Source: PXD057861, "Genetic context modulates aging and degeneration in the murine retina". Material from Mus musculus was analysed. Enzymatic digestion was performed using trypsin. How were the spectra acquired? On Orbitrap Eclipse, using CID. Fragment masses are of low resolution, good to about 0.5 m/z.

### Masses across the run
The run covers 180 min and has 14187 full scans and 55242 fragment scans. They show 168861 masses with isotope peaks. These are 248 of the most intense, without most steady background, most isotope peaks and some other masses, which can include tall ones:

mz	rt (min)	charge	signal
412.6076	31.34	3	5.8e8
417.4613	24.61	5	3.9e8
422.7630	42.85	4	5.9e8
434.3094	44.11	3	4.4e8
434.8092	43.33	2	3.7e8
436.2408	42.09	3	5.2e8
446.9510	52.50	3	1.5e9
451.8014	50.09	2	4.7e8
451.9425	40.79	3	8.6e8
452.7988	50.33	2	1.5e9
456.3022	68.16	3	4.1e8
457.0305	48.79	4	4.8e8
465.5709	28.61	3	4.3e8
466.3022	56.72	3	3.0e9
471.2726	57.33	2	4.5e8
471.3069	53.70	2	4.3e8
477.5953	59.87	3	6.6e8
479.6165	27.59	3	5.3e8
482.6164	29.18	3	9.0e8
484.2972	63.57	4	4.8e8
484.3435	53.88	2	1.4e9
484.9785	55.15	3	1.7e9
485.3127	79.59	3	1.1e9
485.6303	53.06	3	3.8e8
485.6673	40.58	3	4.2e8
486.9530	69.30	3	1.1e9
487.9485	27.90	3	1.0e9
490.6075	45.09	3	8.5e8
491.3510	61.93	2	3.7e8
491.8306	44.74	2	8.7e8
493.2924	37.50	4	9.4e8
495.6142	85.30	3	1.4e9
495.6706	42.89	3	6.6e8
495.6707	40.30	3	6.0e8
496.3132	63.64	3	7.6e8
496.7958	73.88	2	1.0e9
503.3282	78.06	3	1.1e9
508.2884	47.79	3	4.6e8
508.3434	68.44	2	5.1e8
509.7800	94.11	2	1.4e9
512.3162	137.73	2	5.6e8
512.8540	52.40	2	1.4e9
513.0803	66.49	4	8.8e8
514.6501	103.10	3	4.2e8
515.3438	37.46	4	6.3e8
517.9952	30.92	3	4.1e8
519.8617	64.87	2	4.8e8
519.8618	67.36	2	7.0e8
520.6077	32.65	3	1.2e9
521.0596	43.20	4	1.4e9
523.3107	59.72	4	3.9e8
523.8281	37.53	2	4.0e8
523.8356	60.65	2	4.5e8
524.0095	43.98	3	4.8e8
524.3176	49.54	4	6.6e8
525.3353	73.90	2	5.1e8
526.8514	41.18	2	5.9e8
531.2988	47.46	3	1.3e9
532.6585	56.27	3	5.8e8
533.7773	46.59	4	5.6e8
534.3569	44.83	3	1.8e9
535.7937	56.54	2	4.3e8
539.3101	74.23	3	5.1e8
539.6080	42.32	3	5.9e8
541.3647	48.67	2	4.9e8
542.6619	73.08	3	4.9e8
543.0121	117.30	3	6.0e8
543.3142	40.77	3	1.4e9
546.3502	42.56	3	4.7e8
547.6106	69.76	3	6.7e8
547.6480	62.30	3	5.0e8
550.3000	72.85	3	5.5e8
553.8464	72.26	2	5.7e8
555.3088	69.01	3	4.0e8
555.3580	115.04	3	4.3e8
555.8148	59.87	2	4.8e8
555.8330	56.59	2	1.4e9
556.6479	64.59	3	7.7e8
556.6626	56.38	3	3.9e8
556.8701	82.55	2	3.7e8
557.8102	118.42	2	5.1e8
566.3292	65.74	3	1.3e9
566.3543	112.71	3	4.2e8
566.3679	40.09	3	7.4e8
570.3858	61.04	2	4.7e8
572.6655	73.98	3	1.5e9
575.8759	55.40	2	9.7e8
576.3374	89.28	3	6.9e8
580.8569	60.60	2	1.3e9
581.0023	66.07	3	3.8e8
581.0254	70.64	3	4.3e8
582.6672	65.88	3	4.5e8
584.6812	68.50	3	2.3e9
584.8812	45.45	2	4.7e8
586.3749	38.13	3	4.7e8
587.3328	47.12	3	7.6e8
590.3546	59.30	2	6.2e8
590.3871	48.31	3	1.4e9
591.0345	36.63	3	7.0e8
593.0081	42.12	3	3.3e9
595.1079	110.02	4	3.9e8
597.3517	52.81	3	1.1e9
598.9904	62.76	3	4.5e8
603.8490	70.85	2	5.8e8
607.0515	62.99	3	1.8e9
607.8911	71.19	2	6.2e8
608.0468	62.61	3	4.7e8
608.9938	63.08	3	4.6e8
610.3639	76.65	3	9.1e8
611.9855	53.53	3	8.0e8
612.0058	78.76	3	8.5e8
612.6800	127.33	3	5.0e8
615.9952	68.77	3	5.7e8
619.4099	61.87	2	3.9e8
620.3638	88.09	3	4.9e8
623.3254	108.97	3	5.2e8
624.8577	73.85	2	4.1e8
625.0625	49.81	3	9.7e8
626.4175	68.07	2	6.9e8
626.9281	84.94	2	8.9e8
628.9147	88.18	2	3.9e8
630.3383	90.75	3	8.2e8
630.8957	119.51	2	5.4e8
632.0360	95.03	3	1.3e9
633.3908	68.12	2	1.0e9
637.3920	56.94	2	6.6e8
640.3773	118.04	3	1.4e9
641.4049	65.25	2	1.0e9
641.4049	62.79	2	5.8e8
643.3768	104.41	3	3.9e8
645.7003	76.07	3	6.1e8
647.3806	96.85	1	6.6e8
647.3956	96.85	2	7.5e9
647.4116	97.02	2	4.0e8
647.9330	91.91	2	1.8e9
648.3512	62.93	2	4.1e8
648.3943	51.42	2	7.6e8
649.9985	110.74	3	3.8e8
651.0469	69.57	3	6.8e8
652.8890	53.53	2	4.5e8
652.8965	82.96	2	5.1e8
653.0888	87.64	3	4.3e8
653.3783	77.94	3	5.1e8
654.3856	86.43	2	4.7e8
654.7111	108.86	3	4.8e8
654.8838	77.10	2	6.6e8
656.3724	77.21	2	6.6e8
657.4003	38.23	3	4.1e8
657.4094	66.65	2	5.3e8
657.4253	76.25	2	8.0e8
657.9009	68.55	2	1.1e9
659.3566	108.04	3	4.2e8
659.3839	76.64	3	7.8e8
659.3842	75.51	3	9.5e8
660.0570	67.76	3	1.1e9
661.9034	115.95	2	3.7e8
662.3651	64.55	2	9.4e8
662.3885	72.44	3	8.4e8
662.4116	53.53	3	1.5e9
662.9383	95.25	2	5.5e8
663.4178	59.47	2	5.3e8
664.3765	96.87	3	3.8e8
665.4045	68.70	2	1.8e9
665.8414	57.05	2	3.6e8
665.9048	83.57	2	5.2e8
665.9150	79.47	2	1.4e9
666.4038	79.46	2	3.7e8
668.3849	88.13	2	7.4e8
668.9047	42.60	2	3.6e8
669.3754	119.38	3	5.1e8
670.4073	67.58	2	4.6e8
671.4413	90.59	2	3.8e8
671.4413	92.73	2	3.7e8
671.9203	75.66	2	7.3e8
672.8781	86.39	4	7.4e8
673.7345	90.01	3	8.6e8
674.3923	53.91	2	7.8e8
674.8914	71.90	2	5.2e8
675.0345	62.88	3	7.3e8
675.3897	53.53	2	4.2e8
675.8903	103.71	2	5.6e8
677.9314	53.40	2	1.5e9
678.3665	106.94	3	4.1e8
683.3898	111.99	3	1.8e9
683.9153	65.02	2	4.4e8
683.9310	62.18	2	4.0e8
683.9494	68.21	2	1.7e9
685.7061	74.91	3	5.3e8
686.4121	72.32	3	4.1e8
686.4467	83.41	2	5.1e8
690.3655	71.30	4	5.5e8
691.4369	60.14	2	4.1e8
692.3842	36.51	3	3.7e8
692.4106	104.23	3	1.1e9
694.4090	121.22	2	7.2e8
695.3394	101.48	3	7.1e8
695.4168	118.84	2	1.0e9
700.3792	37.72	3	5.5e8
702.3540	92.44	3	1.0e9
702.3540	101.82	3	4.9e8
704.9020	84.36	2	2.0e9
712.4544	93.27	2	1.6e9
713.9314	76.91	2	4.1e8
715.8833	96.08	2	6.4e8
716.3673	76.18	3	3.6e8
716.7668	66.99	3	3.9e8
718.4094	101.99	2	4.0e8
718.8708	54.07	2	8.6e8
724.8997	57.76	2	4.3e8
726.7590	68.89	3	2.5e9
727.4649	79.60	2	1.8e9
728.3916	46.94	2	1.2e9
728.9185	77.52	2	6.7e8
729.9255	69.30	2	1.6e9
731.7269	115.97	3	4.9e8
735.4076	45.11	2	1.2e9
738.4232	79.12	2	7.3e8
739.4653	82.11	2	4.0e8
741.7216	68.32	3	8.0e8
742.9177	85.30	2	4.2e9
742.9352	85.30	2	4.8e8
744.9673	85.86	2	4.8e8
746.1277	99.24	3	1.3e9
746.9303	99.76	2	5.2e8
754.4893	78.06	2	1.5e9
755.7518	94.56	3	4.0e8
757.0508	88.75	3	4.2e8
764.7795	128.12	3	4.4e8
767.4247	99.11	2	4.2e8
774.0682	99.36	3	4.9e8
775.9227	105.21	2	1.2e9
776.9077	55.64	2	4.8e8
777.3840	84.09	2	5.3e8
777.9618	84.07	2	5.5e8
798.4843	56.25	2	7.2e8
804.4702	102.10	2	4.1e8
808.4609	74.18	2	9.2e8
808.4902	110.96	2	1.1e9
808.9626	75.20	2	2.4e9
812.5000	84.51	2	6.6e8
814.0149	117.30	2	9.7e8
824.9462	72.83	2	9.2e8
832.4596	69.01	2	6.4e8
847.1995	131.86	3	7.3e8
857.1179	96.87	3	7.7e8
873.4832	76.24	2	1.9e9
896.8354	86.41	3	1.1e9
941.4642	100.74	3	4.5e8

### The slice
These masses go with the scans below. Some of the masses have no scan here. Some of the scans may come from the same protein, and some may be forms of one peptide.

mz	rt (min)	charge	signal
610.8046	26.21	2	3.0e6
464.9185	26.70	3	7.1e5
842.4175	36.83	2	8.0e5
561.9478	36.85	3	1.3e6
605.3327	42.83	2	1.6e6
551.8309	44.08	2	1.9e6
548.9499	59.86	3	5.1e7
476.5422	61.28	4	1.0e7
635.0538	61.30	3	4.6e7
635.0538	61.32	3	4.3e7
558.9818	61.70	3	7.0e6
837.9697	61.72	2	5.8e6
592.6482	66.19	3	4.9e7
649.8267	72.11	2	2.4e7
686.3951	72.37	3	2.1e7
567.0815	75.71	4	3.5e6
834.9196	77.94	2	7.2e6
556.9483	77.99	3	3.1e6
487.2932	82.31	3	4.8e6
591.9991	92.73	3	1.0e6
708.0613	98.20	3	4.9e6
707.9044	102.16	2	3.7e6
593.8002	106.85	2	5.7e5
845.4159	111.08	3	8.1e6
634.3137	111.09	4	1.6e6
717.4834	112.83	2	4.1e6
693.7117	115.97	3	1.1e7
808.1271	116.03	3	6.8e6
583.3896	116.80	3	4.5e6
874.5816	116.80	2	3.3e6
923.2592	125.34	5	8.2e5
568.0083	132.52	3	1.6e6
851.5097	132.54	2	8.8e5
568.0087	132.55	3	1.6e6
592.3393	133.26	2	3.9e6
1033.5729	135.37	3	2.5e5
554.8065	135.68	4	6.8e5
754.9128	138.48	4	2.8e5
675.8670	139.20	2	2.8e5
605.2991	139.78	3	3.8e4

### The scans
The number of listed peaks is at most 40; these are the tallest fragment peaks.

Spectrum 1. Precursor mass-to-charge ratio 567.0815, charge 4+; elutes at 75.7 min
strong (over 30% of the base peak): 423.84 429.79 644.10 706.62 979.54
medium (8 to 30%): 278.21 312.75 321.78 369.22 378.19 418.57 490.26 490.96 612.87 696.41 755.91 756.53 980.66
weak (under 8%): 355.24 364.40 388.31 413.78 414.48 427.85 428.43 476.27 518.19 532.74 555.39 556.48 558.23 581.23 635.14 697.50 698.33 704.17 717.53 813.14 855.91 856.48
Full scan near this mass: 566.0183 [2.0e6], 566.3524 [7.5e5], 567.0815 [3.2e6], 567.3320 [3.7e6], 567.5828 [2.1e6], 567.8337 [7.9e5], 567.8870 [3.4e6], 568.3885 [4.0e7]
Labelled peaks:
696.41 y(5)
979.54 y(8) +PSV
490.26 y(8)++
706.62 y(9)++ +K(+304.21)
418.57 b(1) +(+304.21)-L
555.39 b(2) +H
278.21 b(2)++
321.78 b(3)++ +S
378.19 b(4)++ +L
644.10 b(6)++ +VK(+304.21)
755.91 y(10)++ or b(4)
697.50 y(5) isotope
980.66 y(8) isotope
Peptide call: (+304.21)-LHSLVK(+304.21)PSVDFVC(+57.02)R
Estimated probability: 99%
Protein: Glutathione S-transferase LANCL1 (Lancl1, O89112)

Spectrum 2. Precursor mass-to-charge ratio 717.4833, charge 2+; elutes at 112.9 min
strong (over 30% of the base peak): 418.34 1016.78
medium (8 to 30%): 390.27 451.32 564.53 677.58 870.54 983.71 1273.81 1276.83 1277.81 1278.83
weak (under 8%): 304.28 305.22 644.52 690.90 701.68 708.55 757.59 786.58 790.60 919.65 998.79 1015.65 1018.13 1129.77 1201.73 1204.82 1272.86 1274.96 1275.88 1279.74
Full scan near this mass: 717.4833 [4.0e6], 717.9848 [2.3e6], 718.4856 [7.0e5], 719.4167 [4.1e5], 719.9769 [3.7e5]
Labelled peaks:
451.32 y(1) +K(+304.21)
564.53 y(2) +L
677.58 y(3) +L
790.60 y(4) +L
919.65 y(5) +E
1016.78 y(6) +P
418.34 b(1) +(+304.21)-L
644.52 b(3) +PE
757.59 b(4) +L
870.54 b(5) +L
983.71 b(6) +L
998.79 y(6)-H2O
390.27 a(1)
708.55 precursor-H2O++
Peptide call: (+304.21)-LPELLLK(+304.21)
Estimated probability: 99%
Protein: Acetyl-CoA carboxylase 1 (Acaca, Q5SWU9)

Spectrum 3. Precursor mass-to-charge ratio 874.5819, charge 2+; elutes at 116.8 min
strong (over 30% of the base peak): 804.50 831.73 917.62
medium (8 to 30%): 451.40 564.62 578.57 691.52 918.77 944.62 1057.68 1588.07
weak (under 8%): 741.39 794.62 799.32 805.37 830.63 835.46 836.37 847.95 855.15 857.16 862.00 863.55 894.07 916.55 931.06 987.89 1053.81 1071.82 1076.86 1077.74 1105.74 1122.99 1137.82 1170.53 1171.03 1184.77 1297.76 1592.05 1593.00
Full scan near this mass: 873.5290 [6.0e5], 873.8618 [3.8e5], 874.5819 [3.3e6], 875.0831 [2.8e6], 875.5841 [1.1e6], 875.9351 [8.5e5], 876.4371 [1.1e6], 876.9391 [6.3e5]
Labelled peaks:
451.40 y(1) +K(+304.21)
564.62 y(2) +I
831.73 y(5) +PGI
944.62 y(6) +L
1057.68 y(7) +L
1171.03 y(8) +L
578.57 b(3) +(+304.21)-TTA
691.52 b(4) +L
804.50 b(5) +L
917.62 b(6) +L
1071.82 b(8) +PG
1184.77 b(9) +I
1297.76 b(10) +I
1053.81 b(8)-H2O
805.37 b(5) isotope
918.77 b(6) isotope
Peptide call: (+304.21)-TTALLLPGIIK(+304.21)
Estimated probability: 99%
Protein: Guanylate cyclase soluble subunit alpha-1 (Gucy1a1, Q9ERL9)

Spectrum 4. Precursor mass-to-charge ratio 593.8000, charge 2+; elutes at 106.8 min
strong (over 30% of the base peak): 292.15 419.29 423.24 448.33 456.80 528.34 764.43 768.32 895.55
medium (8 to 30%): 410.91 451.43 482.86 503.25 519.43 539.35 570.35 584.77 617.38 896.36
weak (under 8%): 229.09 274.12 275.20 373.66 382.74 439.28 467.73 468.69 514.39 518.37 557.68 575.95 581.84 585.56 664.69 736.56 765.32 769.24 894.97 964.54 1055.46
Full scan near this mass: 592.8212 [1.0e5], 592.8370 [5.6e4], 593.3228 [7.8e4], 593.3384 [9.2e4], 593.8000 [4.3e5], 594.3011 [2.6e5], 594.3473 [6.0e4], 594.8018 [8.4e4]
Labelled peaks:
292.15 y(2) +C(+57.02)L
423.24 y(3) +M
570.35 y(4) +F
768.32 y(6) +PT
419.29 b(1) +(+304.21)-N
617.38 b(3) +PT
764.43 b(4) +F
895.55 b(5) +M
1055.46 b(6) +C(+57.02)
274.12 y(2)-H2O
584.77 precursor-H2O++
765.32 b(4) isotope
769.24 y(6) isotope
896.36 b(5) isotope
Peptide call: (+304.21)-NPTFMC(+57.02)L
Estimated probability: 99%
Protein: AP-2 complex subunit alpha-1 (Ap2a1, P17426)

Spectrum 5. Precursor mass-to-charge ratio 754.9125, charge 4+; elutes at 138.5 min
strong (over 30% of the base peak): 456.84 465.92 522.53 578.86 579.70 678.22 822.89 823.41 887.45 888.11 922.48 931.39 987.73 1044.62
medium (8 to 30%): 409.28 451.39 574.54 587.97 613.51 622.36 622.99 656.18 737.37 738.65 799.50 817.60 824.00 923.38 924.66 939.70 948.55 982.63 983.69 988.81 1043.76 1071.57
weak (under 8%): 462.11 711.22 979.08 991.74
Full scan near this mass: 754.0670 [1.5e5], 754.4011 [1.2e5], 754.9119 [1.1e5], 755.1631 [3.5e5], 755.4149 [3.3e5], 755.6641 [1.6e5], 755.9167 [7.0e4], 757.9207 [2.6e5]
Labelled peaks:
574.54 y(5)
737.37 y(6) +Y
922.48 y(8) +GQ
462.11 y(8)++
822.89 y(15)++
887.45 y(16)++ +E
931.39 y(17)++ +S
987.73 y(18)++ +L
817.60 b(5)
1043.76 b(7) +LL
991.74 b(16)++
799.50 b(5)-H2O
982.63 b(16)-H2O++
923.38 y(8) isotope
Peptide call: (+304.21)-NPAETLLLSEPLNGDLLGQYSQLAR
Estimated probability: 90%
Protein: Deaminated glutathione amidase (Nit1, Q8VDK1)

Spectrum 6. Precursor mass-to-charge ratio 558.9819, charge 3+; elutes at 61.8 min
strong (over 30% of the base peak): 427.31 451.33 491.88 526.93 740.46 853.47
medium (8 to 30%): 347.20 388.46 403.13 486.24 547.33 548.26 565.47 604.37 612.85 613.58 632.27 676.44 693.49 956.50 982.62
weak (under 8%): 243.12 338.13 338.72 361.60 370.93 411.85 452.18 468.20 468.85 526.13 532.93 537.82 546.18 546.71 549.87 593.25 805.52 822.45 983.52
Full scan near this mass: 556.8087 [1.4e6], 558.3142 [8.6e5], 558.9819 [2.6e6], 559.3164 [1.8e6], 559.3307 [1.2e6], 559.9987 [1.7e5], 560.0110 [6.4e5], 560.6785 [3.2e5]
Labelled peaks:
451.33 y(1) +K(+304.21)
565.47 y(2) +N
693.49 y(3) +Q
347.20 y(3)++
822.45 y(4) +E
411.85 y(4)++
468.20 y(5)++ +L
593.25 b(3) +(+304.21)-NSS
740.46 b(4) +F
370.93 b(4)++
853.47 b(5) +L
427.31 b(5)++
982.62 b(6) +E
491.88 b(6)++
612.85 b(8)++ +QN
676.44 y(3)-NH3
805.52 y(4)-NH3
532.93 y(6)-H2O++
452.18 y(1) isotope
983.52 b(6) isotope
Peptide call: (+304.21)-NSSFLEQNK(+304.21)
Estimated probability: 99%
Protein: Isoform 4 of Microtubule-associated protein 4 (Map4, P27546-4) (or a close relative)

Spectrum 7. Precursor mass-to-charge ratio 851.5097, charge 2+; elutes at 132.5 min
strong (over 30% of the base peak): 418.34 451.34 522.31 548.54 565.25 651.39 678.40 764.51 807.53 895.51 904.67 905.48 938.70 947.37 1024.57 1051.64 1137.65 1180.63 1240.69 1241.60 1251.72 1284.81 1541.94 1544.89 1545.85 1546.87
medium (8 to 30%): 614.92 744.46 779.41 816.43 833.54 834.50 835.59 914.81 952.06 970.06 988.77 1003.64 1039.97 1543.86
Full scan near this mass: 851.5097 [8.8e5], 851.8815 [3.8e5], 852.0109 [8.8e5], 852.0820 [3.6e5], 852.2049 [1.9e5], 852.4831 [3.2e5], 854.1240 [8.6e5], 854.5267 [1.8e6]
Labelled peaks:
451.34 y(1) +K(+304.21)
522.31 y(2) +A
651.39 y(3) +E
764.51 y(4) +L
895.51 y(5) +M
1024.57 y(6) +E
1137.65 y(7) +L
1284.81 y(8) +F
418.34 b(1) +(+304.21)-L
565.25 b(2) +F
678.40 b(3) +L
807.53 b(4) +E
1051.64 b(6) +ML
1180.63 b(7) +E
1251.72 b(8) +A
779.41 a(4)
Peptide call: (+304.21)-LFLEMLEAK(+304.21)
Estimated probability: 99%
Protein: Steroid hormone receptor ERR2 (Esrrb, Q61539) (or a close relative)

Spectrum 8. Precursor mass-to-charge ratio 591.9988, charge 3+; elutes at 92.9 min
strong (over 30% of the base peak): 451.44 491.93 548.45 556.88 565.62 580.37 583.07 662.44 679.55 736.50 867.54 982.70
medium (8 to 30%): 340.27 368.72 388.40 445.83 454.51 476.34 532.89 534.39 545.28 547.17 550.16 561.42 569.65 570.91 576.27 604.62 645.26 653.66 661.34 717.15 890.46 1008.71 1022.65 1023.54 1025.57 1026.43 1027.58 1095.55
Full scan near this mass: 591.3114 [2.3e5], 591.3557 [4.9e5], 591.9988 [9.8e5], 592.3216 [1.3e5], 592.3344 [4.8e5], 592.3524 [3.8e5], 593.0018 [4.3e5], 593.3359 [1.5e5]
Labelled peaks:
451.44 y(1) +K(+304.21)
565.62 y(2) +N
679.55 y(3) +N
340.27 y(3)++
454.51 y(5)++ +DI
476.34 b(2) +(+304.21)-GN
736.50 b(4) +LF
867.54 b(5) +M
982.70 b(6) +D
491.93 b(6)++
1095.55 b(7) +I
548.45 b(7)++
662.44 b(9)++ +NN
653.66 b(9)-H2O++
561.42 a(3)
Peptide call: (+304.21)-GNLFMDINNK(+304.21)
Estimated probability: 99%
Protein: Kininogen-1 (Kng1, O08677)

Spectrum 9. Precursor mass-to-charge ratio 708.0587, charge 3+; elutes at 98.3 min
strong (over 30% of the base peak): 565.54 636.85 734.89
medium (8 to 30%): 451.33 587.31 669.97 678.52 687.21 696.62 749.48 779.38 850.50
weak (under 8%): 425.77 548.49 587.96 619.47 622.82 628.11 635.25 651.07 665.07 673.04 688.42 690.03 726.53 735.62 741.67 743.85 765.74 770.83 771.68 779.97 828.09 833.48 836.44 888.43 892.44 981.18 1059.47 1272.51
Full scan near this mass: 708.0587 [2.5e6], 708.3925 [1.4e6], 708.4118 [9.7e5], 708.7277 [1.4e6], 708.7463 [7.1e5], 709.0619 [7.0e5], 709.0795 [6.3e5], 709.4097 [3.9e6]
Labelled peaks:
451.33 y(1) +K(+304.21)
565.54 y(2) +N
749.48 y(4) +LA
850.50 y(5) +T
425.77 y(5)++
888.43 b(4)
1059.47 b(6) +GN
587.31 b(7)++ +N
1272.51 b(8) +V
636.85 b(8)++
687.21 b(9)++ +T
743.85 b(10)++ +L
779.38 b(11)++ +A
836.44 b(12)++ +N
619.47 y(3)-NH3
833.48 y(5)-NH3
678.52 b(9)-H2O++
734.89 b(10)-H2O++
Peptide call: (+304.21)-YC(+57.02)LFGNNVTLANK(+304.21)
Estimated probability: 99%
Protein: Guanylate cyclase soluble subunit alpha-1 (Gucy1a1, Q9ERL9)

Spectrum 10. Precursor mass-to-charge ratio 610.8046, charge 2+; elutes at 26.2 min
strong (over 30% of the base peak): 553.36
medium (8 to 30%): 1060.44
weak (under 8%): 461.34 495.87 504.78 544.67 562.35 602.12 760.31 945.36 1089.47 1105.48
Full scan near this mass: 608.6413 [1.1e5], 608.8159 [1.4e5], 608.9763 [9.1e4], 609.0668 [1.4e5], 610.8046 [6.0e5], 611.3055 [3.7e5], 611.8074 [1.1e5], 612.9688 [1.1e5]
Labelled peaks:
461.34 b(1) +(+304.21)-R
1105.48 b(7)
553.36 b(7)++
Peptide call: (+304.21)-RPSANC(+57.02)DP
Estimated probability: 99%
Protein: Glutamine synthetase (Glul, P15105)

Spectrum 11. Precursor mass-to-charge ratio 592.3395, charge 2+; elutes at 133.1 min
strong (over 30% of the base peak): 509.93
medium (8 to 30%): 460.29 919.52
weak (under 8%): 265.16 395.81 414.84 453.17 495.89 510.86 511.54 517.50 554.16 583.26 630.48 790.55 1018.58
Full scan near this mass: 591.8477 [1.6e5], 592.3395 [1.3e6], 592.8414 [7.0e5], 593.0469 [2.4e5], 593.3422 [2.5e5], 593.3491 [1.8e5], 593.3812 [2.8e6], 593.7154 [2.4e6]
Labelled peaks:
265.16 y(2) +VF
630.48 b(3) +(+304.21)-LVL
790.55 b(4) +C(+57.02)
919.52 b(5) +E
1018.58 b(6) +V
Peptide call: (+304.21)-LVLC(+57.02)EVF
Estimated probability: 90%
Protein: Glutamine synthetase (Glul, P15105)

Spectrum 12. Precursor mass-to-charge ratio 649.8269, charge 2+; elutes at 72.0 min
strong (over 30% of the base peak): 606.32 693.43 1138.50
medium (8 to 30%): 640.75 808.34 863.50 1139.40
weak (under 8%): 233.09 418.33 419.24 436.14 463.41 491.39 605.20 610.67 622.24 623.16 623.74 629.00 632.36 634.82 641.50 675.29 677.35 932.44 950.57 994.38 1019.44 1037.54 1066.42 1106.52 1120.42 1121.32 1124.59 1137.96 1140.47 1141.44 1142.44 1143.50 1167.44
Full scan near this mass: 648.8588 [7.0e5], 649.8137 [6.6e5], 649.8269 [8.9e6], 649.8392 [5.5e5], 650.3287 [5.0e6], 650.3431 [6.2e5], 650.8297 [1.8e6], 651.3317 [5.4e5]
Labelled peaks:
693.43 y(6)
808.34 y(7) +D
491.39 b(1) +(+304.21)-W
606.32 b(2) +D
677.35 b(3) +A
863.50 b(4) +W
950.57 b(5) +S
1037.54 b(6) +S
1124.59 b(7) +S
1106.52 b(7)-H2O
640.75 precursor-H2O++
Peptide call: (+304.21)-WDAWSSSR
Estimated probability: 99%
Protein: Beta-crystallin B3 (Crybb3, Q9JJU9)

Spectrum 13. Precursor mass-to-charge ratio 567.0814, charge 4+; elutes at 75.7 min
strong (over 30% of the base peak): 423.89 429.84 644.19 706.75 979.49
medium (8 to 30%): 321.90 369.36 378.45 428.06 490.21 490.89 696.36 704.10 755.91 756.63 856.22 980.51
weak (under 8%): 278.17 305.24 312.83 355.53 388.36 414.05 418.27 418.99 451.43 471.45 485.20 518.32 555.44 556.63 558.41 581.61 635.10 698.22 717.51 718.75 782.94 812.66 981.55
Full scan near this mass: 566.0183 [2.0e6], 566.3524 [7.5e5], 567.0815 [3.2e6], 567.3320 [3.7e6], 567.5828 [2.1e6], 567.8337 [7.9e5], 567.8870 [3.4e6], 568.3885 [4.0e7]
The same precursor as scan 1 and at about the same time. Shared peaks include scan 1's b(2)++, b(3)++, b(4)++, b(6)++, y(5), y(8), y(8)++ and y(9)++.
Labelled peaks:
696.36 y(5)
979.49 y(8) +PSV
490.21 y(8)++
706.75 y(9)++ +K(+304.21)
471.45 y(9)+++
755.91 y(10)++ +V
812.66 y(11)++ +L
856.22 y(12)++ +S
418.27 b(1) +(+304.21)-L
555.44 b(2) +H
278.17 b(2)++
321.90 b(3)++ +S
378.45 b(4)++ +L
428.06 b(5)++ +V
644.19 b(6)++ +K(+304.21)
369.36 b(4)-H2O++
980.51 y(8) isotope
Peptide call: (+304.21)-LHSLVK(+304.21)PSVDFVC(+57.02)R
Estimated probability: 99%
Protein: Glutathione S-transferase LANCL1 (Lancl1, O89112)

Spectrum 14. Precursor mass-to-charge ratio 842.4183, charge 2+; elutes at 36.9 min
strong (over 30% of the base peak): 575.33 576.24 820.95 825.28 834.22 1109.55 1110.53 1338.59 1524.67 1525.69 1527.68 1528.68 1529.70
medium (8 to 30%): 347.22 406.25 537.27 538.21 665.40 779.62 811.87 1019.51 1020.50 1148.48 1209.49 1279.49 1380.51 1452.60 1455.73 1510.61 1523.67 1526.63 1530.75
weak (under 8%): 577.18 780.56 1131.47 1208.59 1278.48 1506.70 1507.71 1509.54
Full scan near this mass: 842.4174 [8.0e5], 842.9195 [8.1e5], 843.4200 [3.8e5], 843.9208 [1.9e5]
Labelled peaks:
347.22 y(3) +TAR
575.33 y(5) +VE
1019.51 y(9)
1278.48 y(11) +MQ
406.25 b(1) +(+304.21)-T
537.27 b(2) +M
665.40 b(3) +Q
779.62 b(4) +N
1109.55 b(7) +TND
1208.59 b(8) +V
1509.54 b(11) +ETA
Peptide call: (+304.21)-TMQNTNDVETAR
Estimated probability: 99%
Protein: Catenin beta-1 (Ctnnb1, Q02248)

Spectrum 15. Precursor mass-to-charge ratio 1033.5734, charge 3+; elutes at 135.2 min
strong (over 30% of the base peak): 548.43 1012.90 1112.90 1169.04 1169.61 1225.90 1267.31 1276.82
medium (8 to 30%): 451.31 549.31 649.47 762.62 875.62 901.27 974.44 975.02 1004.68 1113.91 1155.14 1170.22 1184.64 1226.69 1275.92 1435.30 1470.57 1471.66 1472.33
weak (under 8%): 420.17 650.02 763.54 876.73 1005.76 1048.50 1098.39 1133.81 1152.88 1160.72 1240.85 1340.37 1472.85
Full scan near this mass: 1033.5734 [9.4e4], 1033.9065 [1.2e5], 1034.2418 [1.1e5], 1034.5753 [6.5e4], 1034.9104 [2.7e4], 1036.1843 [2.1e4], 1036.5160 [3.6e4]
Labelled peaks:
451.31 y(1) +K(+304.21)
548.43 y(2) +P
649.47 y(3) +T
762.62 y(4) +L
875.62 y(5) +I
1004.68 y(6) +E
650.02 y(8)++ +FF
1340.37 y(17)++
420.17 b(1) +(+304.21)-D
1184.64 b(5)
901.27 b(10)++
974.44 b(11)++ +F
1048.50 b(12)++ +F
1112.90 b(13)++ +E
1169.04 b(14)++ +I
1225.90 b(15)++ +L
1133.81 y(7)-H2O
763.54 y(4) isotope
1005.76 y(6) isotope
Peptide call: (+304.21)-DFQGK(+304.21)PNFEEFFEILTPK(+304.21)
Estimated probability: 99%
Protein: Guanylate cyclase soluble subunit alpha-1 (Gucy1a1, Q9ERL9)

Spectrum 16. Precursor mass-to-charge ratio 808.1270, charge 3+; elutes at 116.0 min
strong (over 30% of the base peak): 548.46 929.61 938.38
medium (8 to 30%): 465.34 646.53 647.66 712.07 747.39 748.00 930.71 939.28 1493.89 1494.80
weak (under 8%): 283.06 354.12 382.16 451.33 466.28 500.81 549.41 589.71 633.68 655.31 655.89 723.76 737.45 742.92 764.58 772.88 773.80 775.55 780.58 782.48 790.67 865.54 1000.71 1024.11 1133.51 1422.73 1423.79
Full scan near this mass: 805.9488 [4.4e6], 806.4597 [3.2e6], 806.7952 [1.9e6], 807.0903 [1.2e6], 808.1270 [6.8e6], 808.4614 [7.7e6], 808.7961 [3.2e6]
Labelled peaks:
451.33 y(1) +K(+304.21)
548.46 y(2) +P
775.55 y(4) +QV
929.61 y(6) +PG
465.34 y(6)++
1000.71 y(7) +A
500.81 y(7)++
865.54 b(5)
1422.73 b(10)
712.07 b(10)++
1493.89 b(11) +A
747.39 b(11)++
938.38 b(15)++
646.53 b(9)-H2O++
549.41 y(2) isotope
930.71 y(6) isotope
1423.79 b(10) isotope
1494.80 b(11) isotope
Peptide call: (+304.21)-ITGEC(+57.02)PFSLLAPGQVPK(+304.21)
Estimated probability: 90%
Protein: Guanylate cyclase soluble subunit alpha-1 (Gucy1a1, Q9ERL9)

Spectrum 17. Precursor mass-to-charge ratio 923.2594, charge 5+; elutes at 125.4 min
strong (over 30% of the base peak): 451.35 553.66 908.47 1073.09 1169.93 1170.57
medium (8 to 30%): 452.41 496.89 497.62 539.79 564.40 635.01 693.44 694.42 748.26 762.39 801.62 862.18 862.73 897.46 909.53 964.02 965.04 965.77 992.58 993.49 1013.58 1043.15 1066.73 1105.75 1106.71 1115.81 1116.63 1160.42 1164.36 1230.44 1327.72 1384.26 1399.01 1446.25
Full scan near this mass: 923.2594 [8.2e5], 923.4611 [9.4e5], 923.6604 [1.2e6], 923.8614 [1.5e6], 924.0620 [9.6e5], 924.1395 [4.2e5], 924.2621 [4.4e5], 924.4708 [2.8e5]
Labelled peaks:
451.35 y(1) +K(+304.21)
564.40 y(2) +L
693.44 y(3) +E
909.53 y(5) +SE
862.18 y(12)++
1115.81 y(22)+++
1169.93 y(23)+++ +Y
694.42 b(3) +(+304.21)-FEI
992.58 b(6) +INA
1105.75 b(7) +I
635.01 b(8)++ +Y
452.41 y(1) isotope
Peptide call: (+304.21)-FEIINAIYEPTEEEC(+57.02)EWK(+304.21)PDEEDEVSEELK(+304.21)
Estimated probability: 90%
Protein: Nucleosome assembly protein 1-like 1 (Nap1l1, P28656)

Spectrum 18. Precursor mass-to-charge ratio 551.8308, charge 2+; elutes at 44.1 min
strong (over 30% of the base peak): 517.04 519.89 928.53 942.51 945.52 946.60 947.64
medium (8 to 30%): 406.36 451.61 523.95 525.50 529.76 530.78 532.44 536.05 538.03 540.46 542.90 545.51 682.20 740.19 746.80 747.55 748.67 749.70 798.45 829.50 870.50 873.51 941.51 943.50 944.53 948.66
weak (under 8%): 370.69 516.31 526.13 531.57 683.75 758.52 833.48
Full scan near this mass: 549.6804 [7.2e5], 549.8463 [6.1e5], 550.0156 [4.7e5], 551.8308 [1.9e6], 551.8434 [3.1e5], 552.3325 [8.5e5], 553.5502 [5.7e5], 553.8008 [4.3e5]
Labelled peaks: no assignments
Peptide call: no reliable match

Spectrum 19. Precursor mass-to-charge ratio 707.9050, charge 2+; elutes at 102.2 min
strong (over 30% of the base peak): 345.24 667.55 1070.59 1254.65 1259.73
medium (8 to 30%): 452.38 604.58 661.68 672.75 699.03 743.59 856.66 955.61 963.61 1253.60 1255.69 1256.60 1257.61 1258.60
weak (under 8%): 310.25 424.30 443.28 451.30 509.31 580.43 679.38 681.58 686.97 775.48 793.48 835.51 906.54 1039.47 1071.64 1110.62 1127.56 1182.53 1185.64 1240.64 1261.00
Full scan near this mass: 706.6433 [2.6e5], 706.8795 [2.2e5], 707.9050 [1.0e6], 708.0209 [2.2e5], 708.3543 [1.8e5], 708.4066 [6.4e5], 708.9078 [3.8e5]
Labelled peaks:
345.24 y(3) +GLR
672.75 y(6) +IVD
835.51 y(7) +Y
906.54 y(8) +A
963.61 y(9) +G
452.38 b(1) +(+304.21)-F
509.31 b(2) +G
580.43 b(3) +A
743.59 b(4) +Y
856.66 b(5) +I
955.61 b(6) +V
1070.59 b(7) +D
1127.56 b(8) +G
1240.64 b(9) +L
443.28 y(4)-NH3
1110.62 b(8)-NH3
424.30 a(1)
699.03 precursor-H2O++
1071.64 b(7) isotope
Peptide call: (+304.21)-FGAYIVDGLR
Estimated probability: 99%
Protein: Acetyl-CoA carboxylase 1 (Acaca, Q5SWU9) (or a close relative)

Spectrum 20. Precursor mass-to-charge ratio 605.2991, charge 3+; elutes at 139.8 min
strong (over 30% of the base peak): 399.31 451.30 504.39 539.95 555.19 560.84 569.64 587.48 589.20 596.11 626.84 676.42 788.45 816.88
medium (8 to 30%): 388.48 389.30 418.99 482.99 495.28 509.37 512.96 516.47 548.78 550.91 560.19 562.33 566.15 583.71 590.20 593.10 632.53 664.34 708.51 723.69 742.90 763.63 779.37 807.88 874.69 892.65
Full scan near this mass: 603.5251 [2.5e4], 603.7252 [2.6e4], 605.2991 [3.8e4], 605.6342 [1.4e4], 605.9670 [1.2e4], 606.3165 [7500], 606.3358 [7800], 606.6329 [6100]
Labelled peaks:
399.31 y(3) +C(+57.02)GY
562.33 y(4) +Y
676.42 y(6) +GG
504.39 b(6)++
626.84 b(9)++ +MGG
708.51 b(10)++ +Y
788.45 b(11)++ +C(+57.02)
816.88 b(12)++ +G
Peptide call: (+304.21)-VFIIETMGGYC(+57.02)GY
Estimated probability: 90%
Protein: ATP-dependent 6-phosphofructokinase, platelet type (Pfkp, Q9WUA3) (or a close relative)

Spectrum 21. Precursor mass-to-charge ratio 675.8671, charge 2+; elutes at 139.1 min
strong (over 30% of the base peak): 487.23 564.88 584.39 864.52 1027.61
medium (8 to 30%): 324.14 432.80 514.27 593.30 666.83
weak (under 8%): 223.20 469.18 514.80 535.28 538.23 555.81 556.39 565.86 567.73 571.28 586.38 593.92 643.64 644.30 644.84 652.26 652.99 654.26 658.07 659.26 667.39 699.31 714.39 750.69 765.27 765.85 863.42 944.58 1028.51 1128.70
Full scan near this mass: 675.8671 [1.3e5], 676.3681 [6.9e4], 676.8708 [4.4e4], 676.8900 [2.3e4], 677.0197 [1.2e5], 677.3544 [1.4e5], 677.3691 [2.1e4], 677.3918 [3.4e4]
Labelled peaks:
223.20 y(2) +GF
324.14 y(3) +T
487.23 y(4) +Y
586.38 y(5) +V
652.26 b(3) +(+304.21)-FAE
765.27 b(4) +L
864.52 b(5) +V
1027.61 b(6) +Y
1128.70 b(7) +T
469.18 y(4)-H2O
666.83 precursor-H2O++
1028.51 b(6) isotope
Peptide call: (+304.21)-FAELVYTGF
Estimated probability: 99%
Protein: Argininosuccinate synthase (Ass1, P16460)

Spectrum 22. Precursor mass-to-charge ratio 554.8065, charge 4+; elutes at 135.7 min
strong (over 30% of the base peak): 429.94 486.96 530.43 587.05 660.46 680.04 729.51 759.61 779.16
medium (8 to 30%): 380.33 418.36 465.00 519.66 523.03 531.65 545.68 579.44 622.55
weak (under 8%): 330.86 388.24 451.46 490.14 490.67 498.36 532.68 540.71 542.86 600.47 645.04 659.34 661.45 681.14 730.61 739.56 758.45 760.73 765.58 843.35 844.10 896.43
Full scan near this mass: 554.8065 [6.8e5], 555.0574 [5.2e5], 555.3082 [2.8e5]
Labelled peaks:
465.00 y(8)++
530.43 y(9)++ +M
587.05 y(10)++ +I
622.55 y(11)++ +A
680.04 y(12)++ +D
729.51 y(13)++ +V
486.96 y(13)+++
779.16 y(14)++ +V
519.66 y(14)+++
418.36 b(1) +(+304.21)-I
660.46 b(3) +IE
759.61 b(4) +V
380.33 b(4)++
523.03 b(7)++ +VDA
579.44 b(8)++ +I
645.04 b(9)++ +M
661.45 b(3) isotope
760.73 b(4) isotope
Peptide call: (+304.21)-IIEVVDAIMTTAQSHQR
Estimated probability: 99%
Protein: ATP-dependent 6-phosphofructokinase, platelet type (Pfkp, Q9WUA3)

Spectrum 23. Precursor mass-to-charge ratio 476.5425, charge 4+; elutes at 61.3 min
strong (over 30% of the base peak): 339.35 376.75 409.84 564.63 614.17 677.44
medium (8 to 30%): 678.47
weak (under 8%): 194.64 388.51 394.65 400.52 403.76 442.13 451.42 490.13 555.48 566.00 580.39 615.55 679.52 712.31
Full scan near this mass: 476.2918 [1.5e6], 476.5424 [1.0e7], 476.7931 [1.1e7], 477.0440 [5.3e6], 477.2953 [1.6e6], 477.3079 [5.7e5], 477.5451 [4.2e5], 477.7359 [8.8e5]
Labelled peaks:
451.42 y(1) +K(+304.21)
677.44 y(3) +PE
339.35 y(3)++
564.63 b(4)++
614.17 b(5)++ +V
678.47 y(3) isotope
Peptide call: (+304.21)-FENK(+304.21)VPEK(+304.21)
Estimated probability: 99%
Protein: Cytochrome c oxidase subunit 7A2, mitochondrial (Cox7a2, P48771)

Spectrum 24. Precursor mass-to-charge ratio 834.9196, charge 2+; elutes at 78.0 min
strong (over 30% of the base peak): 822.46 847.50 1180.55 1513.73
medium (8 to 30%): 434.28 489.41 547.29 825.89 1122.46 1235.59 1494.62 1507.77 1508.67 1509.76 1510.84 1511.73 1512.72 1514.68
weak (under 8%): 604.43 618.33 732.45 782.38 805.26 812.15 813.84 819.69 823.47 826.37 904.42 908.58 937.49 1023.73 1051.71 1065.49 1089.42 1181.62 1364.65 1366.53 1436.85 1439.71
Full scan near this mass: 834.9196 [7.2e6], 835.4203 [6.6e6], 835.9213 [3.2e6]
Labelled peaks:
489.41 y(3) +WQR
618.33 y(4) +E
822.46 y(6) +GF
937.49 y(7) +D
1065.49 y(8) +Q
1122.46 y(9) +G
1235.59 y(10) +I
434.28 b(1) +(+304.21)-E
547.29 b(2) +I
604.43 b(3) +G
732.45 b(4) +Q
847.50 b(5) +D
904.42 b(6) +G
1051.71 b(7) +F
1180.55 b(8) +E
1366.53 b(9) +W
1494.62 b(10) +Q
805.26 y(6)-NH3
825.89 precursor-H2O++
823.47 y(6) isotope
1181.62 b(8) isotope
Peptide call: (+304.21)-EIGQDGFEWQR
Estimated probability: 99%
Protein: Isoform 4 of Microtubule-associated protein 4 (Map4, P27546-4) (or a close relative)

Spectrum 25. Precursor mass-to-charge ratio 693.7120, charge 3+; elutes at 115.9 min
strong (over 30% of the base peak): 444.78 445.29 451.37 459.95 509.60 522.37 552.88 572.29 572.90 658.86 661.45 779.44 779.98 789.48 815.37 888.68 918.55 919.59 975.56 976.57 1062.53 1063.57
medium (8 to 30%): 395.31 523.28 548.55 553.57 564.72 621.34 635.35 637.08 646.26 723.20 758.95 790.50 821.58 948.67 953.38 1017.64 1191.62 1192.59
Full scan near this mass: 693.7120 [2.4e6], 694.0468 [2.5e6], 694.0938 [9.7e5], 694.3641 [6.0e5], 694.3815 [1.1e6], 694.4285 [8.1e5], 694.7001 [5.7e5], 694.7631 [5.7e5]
Labelled peaks:
451.37 y(3) +FER
522.37 y(4) +A
635.35 y(5) +L
821.58 y(6) +W
918.55 y(7) +P
459.95 y(7)++
975.56 y(8) +G
1062.53 y(9) +S
1191.62 y(10) +E
646.26 y(11)++ +V
548.55 b(3) +(+304.21)-VGS
661.45 b(4) +I
789.48 b(5) +Q
395.31 b(5)++
1017.64 b(7) +VE
552.88 b(8)++ +S
723.20 b(11)++ +GPW
779.44 b(12)++ +L
815.37 b(13)++ +A
953.38 b(15)++ +FE
637.08 y(11)-H2O++
888.68 b(6) or b(14)++
523.28 y(4) isotope
790.50 b(5) isotope
919.59 y(7) isotope
976.57 y(8) isotope
1192.59 y(10) isotope
Peptide call: (+304.21)-VGSIQVESGPWLAFER
Estimated probability: 99%
Protein: Beta-crystallin B3 (Crybb3, Q9JJU9)

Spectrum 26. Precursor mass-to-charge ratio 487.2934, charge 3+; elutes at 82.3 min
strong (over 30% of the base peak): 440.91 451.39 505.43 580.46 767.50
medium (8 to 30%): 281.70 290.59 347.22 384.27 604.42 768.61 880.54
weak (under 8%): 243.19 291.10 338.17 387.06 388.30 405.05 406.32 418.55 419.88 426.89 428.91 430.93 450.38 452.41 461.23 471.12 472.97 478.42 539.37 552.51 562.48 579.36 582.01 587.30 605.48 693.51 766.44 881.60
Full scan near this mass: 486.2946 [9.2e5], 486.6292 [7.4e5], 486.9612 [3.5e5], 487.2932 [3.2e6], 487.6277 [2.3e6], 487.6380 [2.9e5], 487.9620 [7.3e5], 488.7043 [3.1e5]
Labelled peaks:
451.39 y(1) +K(+304.21)
580.46 y(2) +E
290.59 y(2)++
693.51 y(3) +L
347.22 y(3)++
428.91 y(4)++ +Y
604.42 b(3) +(+304.21)-IGE
767.50 b(4) +Y
384.27 b(4)++
880.54 b(5) +L
440.91 b(5)++
505.43 b(6)++ +E
562.48 y(2)-H2O
419.88 y(4)-H2O++
452.41 y(1) isotope
605.48 b(3) isotope
768.61 b(4) isotope
881.60 b(5) isotope
Peptide call: (+304.21)-IGEYLEK(+304.21)
Estimated probability: 80%
Alternative assignments: something else (confidence 20%)

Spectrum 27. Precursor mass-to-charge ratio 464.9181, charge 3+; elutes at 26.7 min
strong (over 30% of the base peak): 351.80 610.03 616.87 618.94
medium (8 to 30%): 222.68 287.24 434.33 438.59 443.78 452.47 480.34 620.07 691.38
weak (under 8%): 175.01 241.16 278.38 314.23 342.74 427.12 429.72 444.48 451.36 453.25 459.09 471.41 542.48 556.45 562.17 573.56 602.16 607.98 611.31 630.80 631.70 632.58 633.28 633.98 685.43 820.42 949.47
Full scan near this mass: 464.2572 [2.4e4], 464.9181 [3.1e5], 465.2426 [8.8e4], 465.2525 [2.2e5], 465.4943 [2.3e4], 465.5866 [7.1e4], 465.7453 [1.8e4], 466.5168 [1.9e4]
Labelled peaks:
175.01 y(1) +R
444.48 y(3) +LR
222.68 y(3)++
573.56 y(4) +E
287.24 y(4)++
351.80 y(5)++ +E
480.34 y(7)++ +QE
434.33 b(1) +(+304.21)-E
562.17 b(2) +Q
691.38 b(3) +E
820.42 b(4) +E
949.47 b(5) +E
610.03 b(7)++ +LR
314.23 y(2)-NH3
459.09 precursor-H2O+++
Peptide call: (+304.21)-EQEEELRR
Estimated probability: 80%
Alternative assignments: (+304.21)-EEGAEELRR (confidence 10%); something else (confidence 10%)
The evidence is split between these peptides.

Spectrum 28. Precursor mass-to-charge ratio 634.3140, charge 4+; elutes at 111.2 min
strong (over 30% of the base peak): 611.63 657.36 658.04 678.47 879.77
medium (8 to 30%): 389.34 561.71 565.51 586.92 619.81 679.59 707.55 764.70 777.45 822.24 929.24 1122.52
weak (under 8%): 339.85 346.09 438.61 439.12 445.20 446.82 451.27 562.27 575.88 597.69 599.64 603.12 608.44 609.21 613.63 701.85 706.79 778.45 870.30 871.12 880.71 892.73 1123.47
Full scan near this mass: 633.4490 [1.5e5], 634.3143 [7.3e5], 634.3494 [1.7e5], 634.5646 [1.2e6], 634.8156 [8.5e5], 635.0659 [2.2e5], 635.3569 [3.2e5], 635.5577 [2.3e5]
Labelled peaks:
657.36 y(11)++
706.79 y(12)++ +V
764.70 y(13)++ +D
822.24 y(14)++ +D
586.92 y(15)+++ +D
929.24 y(16)++ +V
619.81 y(16)+++
678.47 b(3) +(+304.21)-MEI
777.45 b(4) +V
389.34 b(4)++
892.73 b(5) +D
1122.52 b(7) +DD
611.63 b(8)++ +V
879.77 y(15)++ or b(13)-H2O++
679.59 b(3) isotope
778.45 b(4) isotope
1123.47 b(7) isotope
Peptide call: (+304.21)-MEIVDDDVPSLWAHGFQDR
Estimated probability: 99%
Protein: Beta-crystallin B3 (Crybb3, Q9JJU9)

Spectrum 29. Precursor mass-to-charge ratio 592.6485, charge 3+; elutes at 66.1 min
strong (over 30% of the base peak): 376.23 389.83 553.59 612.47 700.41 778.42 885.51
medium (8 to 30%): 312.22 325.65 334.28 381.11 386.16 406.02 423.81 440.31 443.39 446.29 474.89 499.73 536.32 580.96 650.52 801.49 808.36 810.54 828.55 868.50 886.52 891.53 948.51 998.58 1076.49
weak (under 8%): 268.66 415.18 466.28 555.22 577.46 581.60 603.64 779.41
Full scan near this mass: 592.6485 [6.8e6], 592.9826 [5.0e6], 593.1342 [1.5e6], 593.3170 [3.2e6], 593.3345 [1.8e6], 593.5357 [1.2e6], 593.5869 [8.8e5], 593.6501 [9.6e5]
Labelled peaks:
312.22 y(2) +HR
440.31 y(3) +Q
700.41 y(5) +FL
828.55 y(6) +Q
415.18 y(6)++
885.51 y(7) +G
443.39 y(7)++
998.58 y(8) +L
499.73 y(8)++
376.23 b(1) +(+304.21)-A
536.32 b(2) +C(+57.02)
778.42 b(4) +NQ
389.83 b(4)++
891.53 b(5) +L
948.51 b(6) +G
474.89 b(6)++
1076.49 b(7) +Q
612.47 b(8)++ +F
801.49 b(11)++ +LQH
868.50 y(7)-NH3
779.41 b(4) isotope
886.52 y(7) isotope
Peptide call: (+304.21)-AC(+57.02)NQLGQFLQHR
Estimated probability: 99%
Protein: AP-2 complex subunit alpha-1 (Ap2a1, P17426) (or a close relative)

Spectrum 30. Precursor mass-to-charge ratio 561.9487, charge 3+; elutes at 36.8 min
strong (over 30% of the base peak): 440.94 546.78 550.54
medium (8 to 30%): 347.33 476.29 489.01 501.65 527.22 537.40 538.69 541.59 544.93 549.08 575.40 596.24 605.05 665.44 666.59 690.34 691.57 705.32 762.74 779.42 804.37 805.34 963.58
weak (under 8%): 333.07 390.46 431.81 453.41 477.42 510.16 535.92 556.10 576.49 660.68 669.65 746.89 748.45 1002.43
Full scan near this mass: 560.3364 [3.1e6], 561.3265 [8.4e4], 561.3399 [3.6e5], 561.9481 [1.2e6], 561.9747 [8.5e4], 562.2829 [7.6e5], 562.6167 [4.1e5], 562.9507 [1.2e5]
Same neutral mass as scan 14, at another charge and at about the same time. Shared peaks include that scan's b(2), b(3), b(4), y(3) and y(5).
Labelled peaks:
347.33 y(3) +TAR
476.29 y(4) +E
575.40 y(5) +V
690.34 y(6) +D
804.37 y(7) +N
453.41 y(8)++ +T
510.16 y(9)++ +N
537.40 b(2) +(+304.21)-TM
665.44 b(3) +Q
779.42 b(4) +N
440.94 b(5)++ +T
605.05 b(8)++ +NDV
669.65 b(9)++ +E
1002.43 y(9)-NH3
489.01 b(6)-H2O++
556.10 precursor-H2O+++
477.42 y(4) isotope
576.49 y(5) isotope
Peptide call: (+304.21)-TMQNTNDVETAR
Estimated probability: 99%
Protein: Catenin beta-1 (Ctnnb1, Q02248)

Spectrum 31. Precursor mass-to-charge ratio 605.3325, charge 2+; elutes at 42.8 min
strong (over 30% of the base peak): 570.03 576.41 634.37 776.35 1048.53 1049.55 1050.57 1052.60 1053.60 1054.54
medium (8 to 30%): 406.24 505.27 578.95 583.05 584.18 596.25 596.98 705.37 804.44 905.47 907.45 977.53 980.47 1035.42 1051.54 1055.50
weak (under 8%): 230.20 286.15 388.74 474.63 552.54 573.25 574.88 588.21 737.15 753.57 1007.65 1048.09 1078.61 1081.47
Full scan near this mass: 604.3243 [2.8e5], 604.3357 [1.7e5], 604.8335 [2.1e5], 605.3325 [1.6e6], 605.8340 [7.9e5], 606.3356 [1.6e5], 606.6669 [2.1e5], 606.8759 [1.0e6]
Labelled peaks:
576.41 y(5)
804.44 y(7) +VE
406.24 b(1) +(+304.21)-T
634.37 b(3) +VE
776.35 b(5) +AA
907.45 b(6) +M
1035.42 b(7) +Q
286.15 y(2)-NH3
1007.65 a(7)
505.27 y(4) or b(2)
705.37 y(6) or b(4)
596.25 precursor-H2O++
Peptide call: (+304.21)-TVEAAMQR
Estimated probability: 99%
Protein: F-box only protein 22 (Fbxo22, Q78JE5)

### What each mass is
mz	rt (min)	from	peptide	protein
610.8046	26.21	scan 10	(+304.21)-RPSANC(+57.02)DP	Glul
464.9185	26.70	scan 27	(+304.21)-EQEEELRR (uncertain)	-
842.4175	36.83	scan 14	(+304.21)-TMQNTNDVETAR	Ctnnb1
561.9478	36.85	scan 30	(+304.21)-TMQNTNDVETAR	Ctnnb1
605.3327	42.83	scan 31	(+304.21)-TVEAAMQR	Fbxo22
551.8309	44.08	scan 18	unknown	-
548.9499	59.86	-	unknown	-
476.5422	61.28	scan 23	(+304.21)-FENK(+304.21)VPEK(+304.21)	Cox7a2
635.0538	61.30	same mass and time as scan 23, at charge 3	(+304.21)-FENK(+304.21)VPEK(+304.21)	Cox7a2
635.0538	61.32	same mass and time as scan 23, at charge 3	(+304.21)-FENK(+304.21)VPEK(+304.21)	Cox7a2
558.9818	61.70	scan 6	(+304.21)-NSSFLEQNK(+304.21)	Map4 (or a close relative)
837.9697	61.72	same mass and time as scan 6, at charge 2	(+304.21)-NSSFLEQNK(+304.21)	Map4 (or a close relative)
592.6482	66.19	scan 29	(+304.21)-AC(+57.02)NQLGQFLQHR	Ap2a1 (or a close relative)
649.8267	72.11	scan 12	(+304.21)-WDAWSSSR	Crybb3
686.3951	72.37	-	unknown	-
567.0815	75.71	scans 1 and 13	(+304.21)-LHSLVK(+304.21)PSVDFVC(+57.02)R	Lancl1
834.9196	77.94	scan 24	(+304.21)-EIGQDGFEWQR	Map4 (or a close relative)
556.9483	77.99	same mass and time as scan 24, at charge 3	(+304.21)-EIGQDGFEWQR	Map4 (or a close relative)
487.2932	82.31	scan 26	(+304.21)-IGEYLEK(+304.21) (uncertain)	-
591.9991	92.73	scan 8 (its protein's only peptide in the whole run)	(+304.21)-GNLFMDINNK(+304.21)	Kng1 (rests on one peptide)
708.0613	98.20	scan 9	(+304.21)-YC(+57.02)LFGNNVTLANK(+304.21)	Gucy1a1
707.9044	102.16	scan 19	(+304.21)-FGAYIVDGLR	Acaca (or a close relative)
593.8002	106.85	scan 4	(+304.21)-NPTFMC(+57.02)L	Ap2a1
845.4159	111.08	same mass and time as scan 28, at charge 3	(+304.21)-MEIVDDDVPSLWAHGFQDR	Crybb3
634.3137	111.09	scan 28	(+304.21)-MEIVDDDVPSLWAHGFQDR	Crybb3
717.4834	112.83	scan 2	(+304.21)-LPELLLK(+304.21)	Acaca
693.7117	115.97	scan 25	(+304.21)-VGSIQVESGPWLAFER	Crybb3
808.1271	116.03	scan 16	(+304.21)-ITGEC(+57.02)PFSLLAPGQVPK(+304.21)	Gucy1a1
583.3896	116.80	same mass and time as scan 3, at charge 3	(+304.21)-TTALLLPGIIK(+304.21)	Gucy1a1
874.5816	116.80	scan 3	(+304.21)-TTALLLPGIIK(+304.21)	Gucy1a1
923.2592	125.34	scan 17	(+304.21)-FEIINAIYEPTEEEC(+57.02)EWK(+304.21)PDEEDEVSEELK(+304.21)	Nap1l1
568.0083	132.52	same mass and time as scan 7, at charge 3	(+304.21)-LFLEMLEAK(+304.21)	Esrrb (or a close relative)
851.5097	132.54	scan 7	(+304.21)-LFLEMLEAK(+304.21)	Esrrb (or a close relative)
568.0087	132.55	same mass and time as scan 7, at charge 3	(+304.21)-LFLEMLEAK(+304.21)	Esrrb (or a close relative)
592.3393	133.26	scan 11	(+304.21)-LVLC(+57.02)EVF	Glul
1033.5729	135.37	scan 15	(+304.21)-DFQGK(+304.21)PNFEEFFEILTPK(+304.21)	Gucy1a1
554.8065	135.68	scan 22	(+304.21)-IIEVVDAIMTTAQSHQR	Pfkp
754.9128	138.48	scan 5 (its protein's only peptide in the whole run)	(+304.21)-NPAETLLLSEPLNGDLLGQYSQLAR	Nit1 (rests on one peptide)
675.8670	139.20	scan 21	(+304.21)-FAELVYTGF	Ass1
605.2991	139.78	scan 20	(+304.21)-VFIIETMGGYC(+57.02)GY	Pfkp (or a close relative)

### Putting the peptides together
- Scans 2 and 19: 2 peptides of Acetyl-CoA carboxylase 1 (Acaca, Q5SWU9). These scans cover residues 217-223 and 2062-2071 of its 2345 residues. 1 of the peptides could also come from a close relative.
- Scans 3, 9, 15 and 16: 4 peptides of Guanylate cyclase soluble subunit alpha-1 (Gucy1a1, Q9ERL9). These scans cover residues 11-27, 210-220, 313-330 and 594-606 of its 691 residues.
- Scans 4 and 29: 2 peptides of AP-2 complex subunit alpha-1 (Ap2a1, P17426). These scans cover residues 124-130 and 330-341 of its 977 residues. 1 of the peptides could also come from a close relative.
- Scans 6 and 24: 2 peptides of Isoform 4 of Microtubule-associated protein 4 (Map4, P27546-4). These scans cover residues 37-47 and 72-80 of its 902 residues. Each could also come from a close relative.
- Scans 10 and 11: 2 peptides of Glutamine synthetase (Glul, P15105). These scans cover residues 96-102 and 341-348 of its 373 residues.
- Scans 12, 25 and 28: 3 peptides of Beta-crystallin B3 (Crybb3, Q9JJU9). These scans cover residues 56-71, 89-96 and 129-147 of its 211 residues.
- Scans 20 and 22: 2 peptides of ATP-dependent 6-phosphofructokinase, platelet type (Pfkp, Q9WUA3). These scans cover residues 193-209 and 576-588 of its 784 residues. 1 of the peptides could also come from a close relative.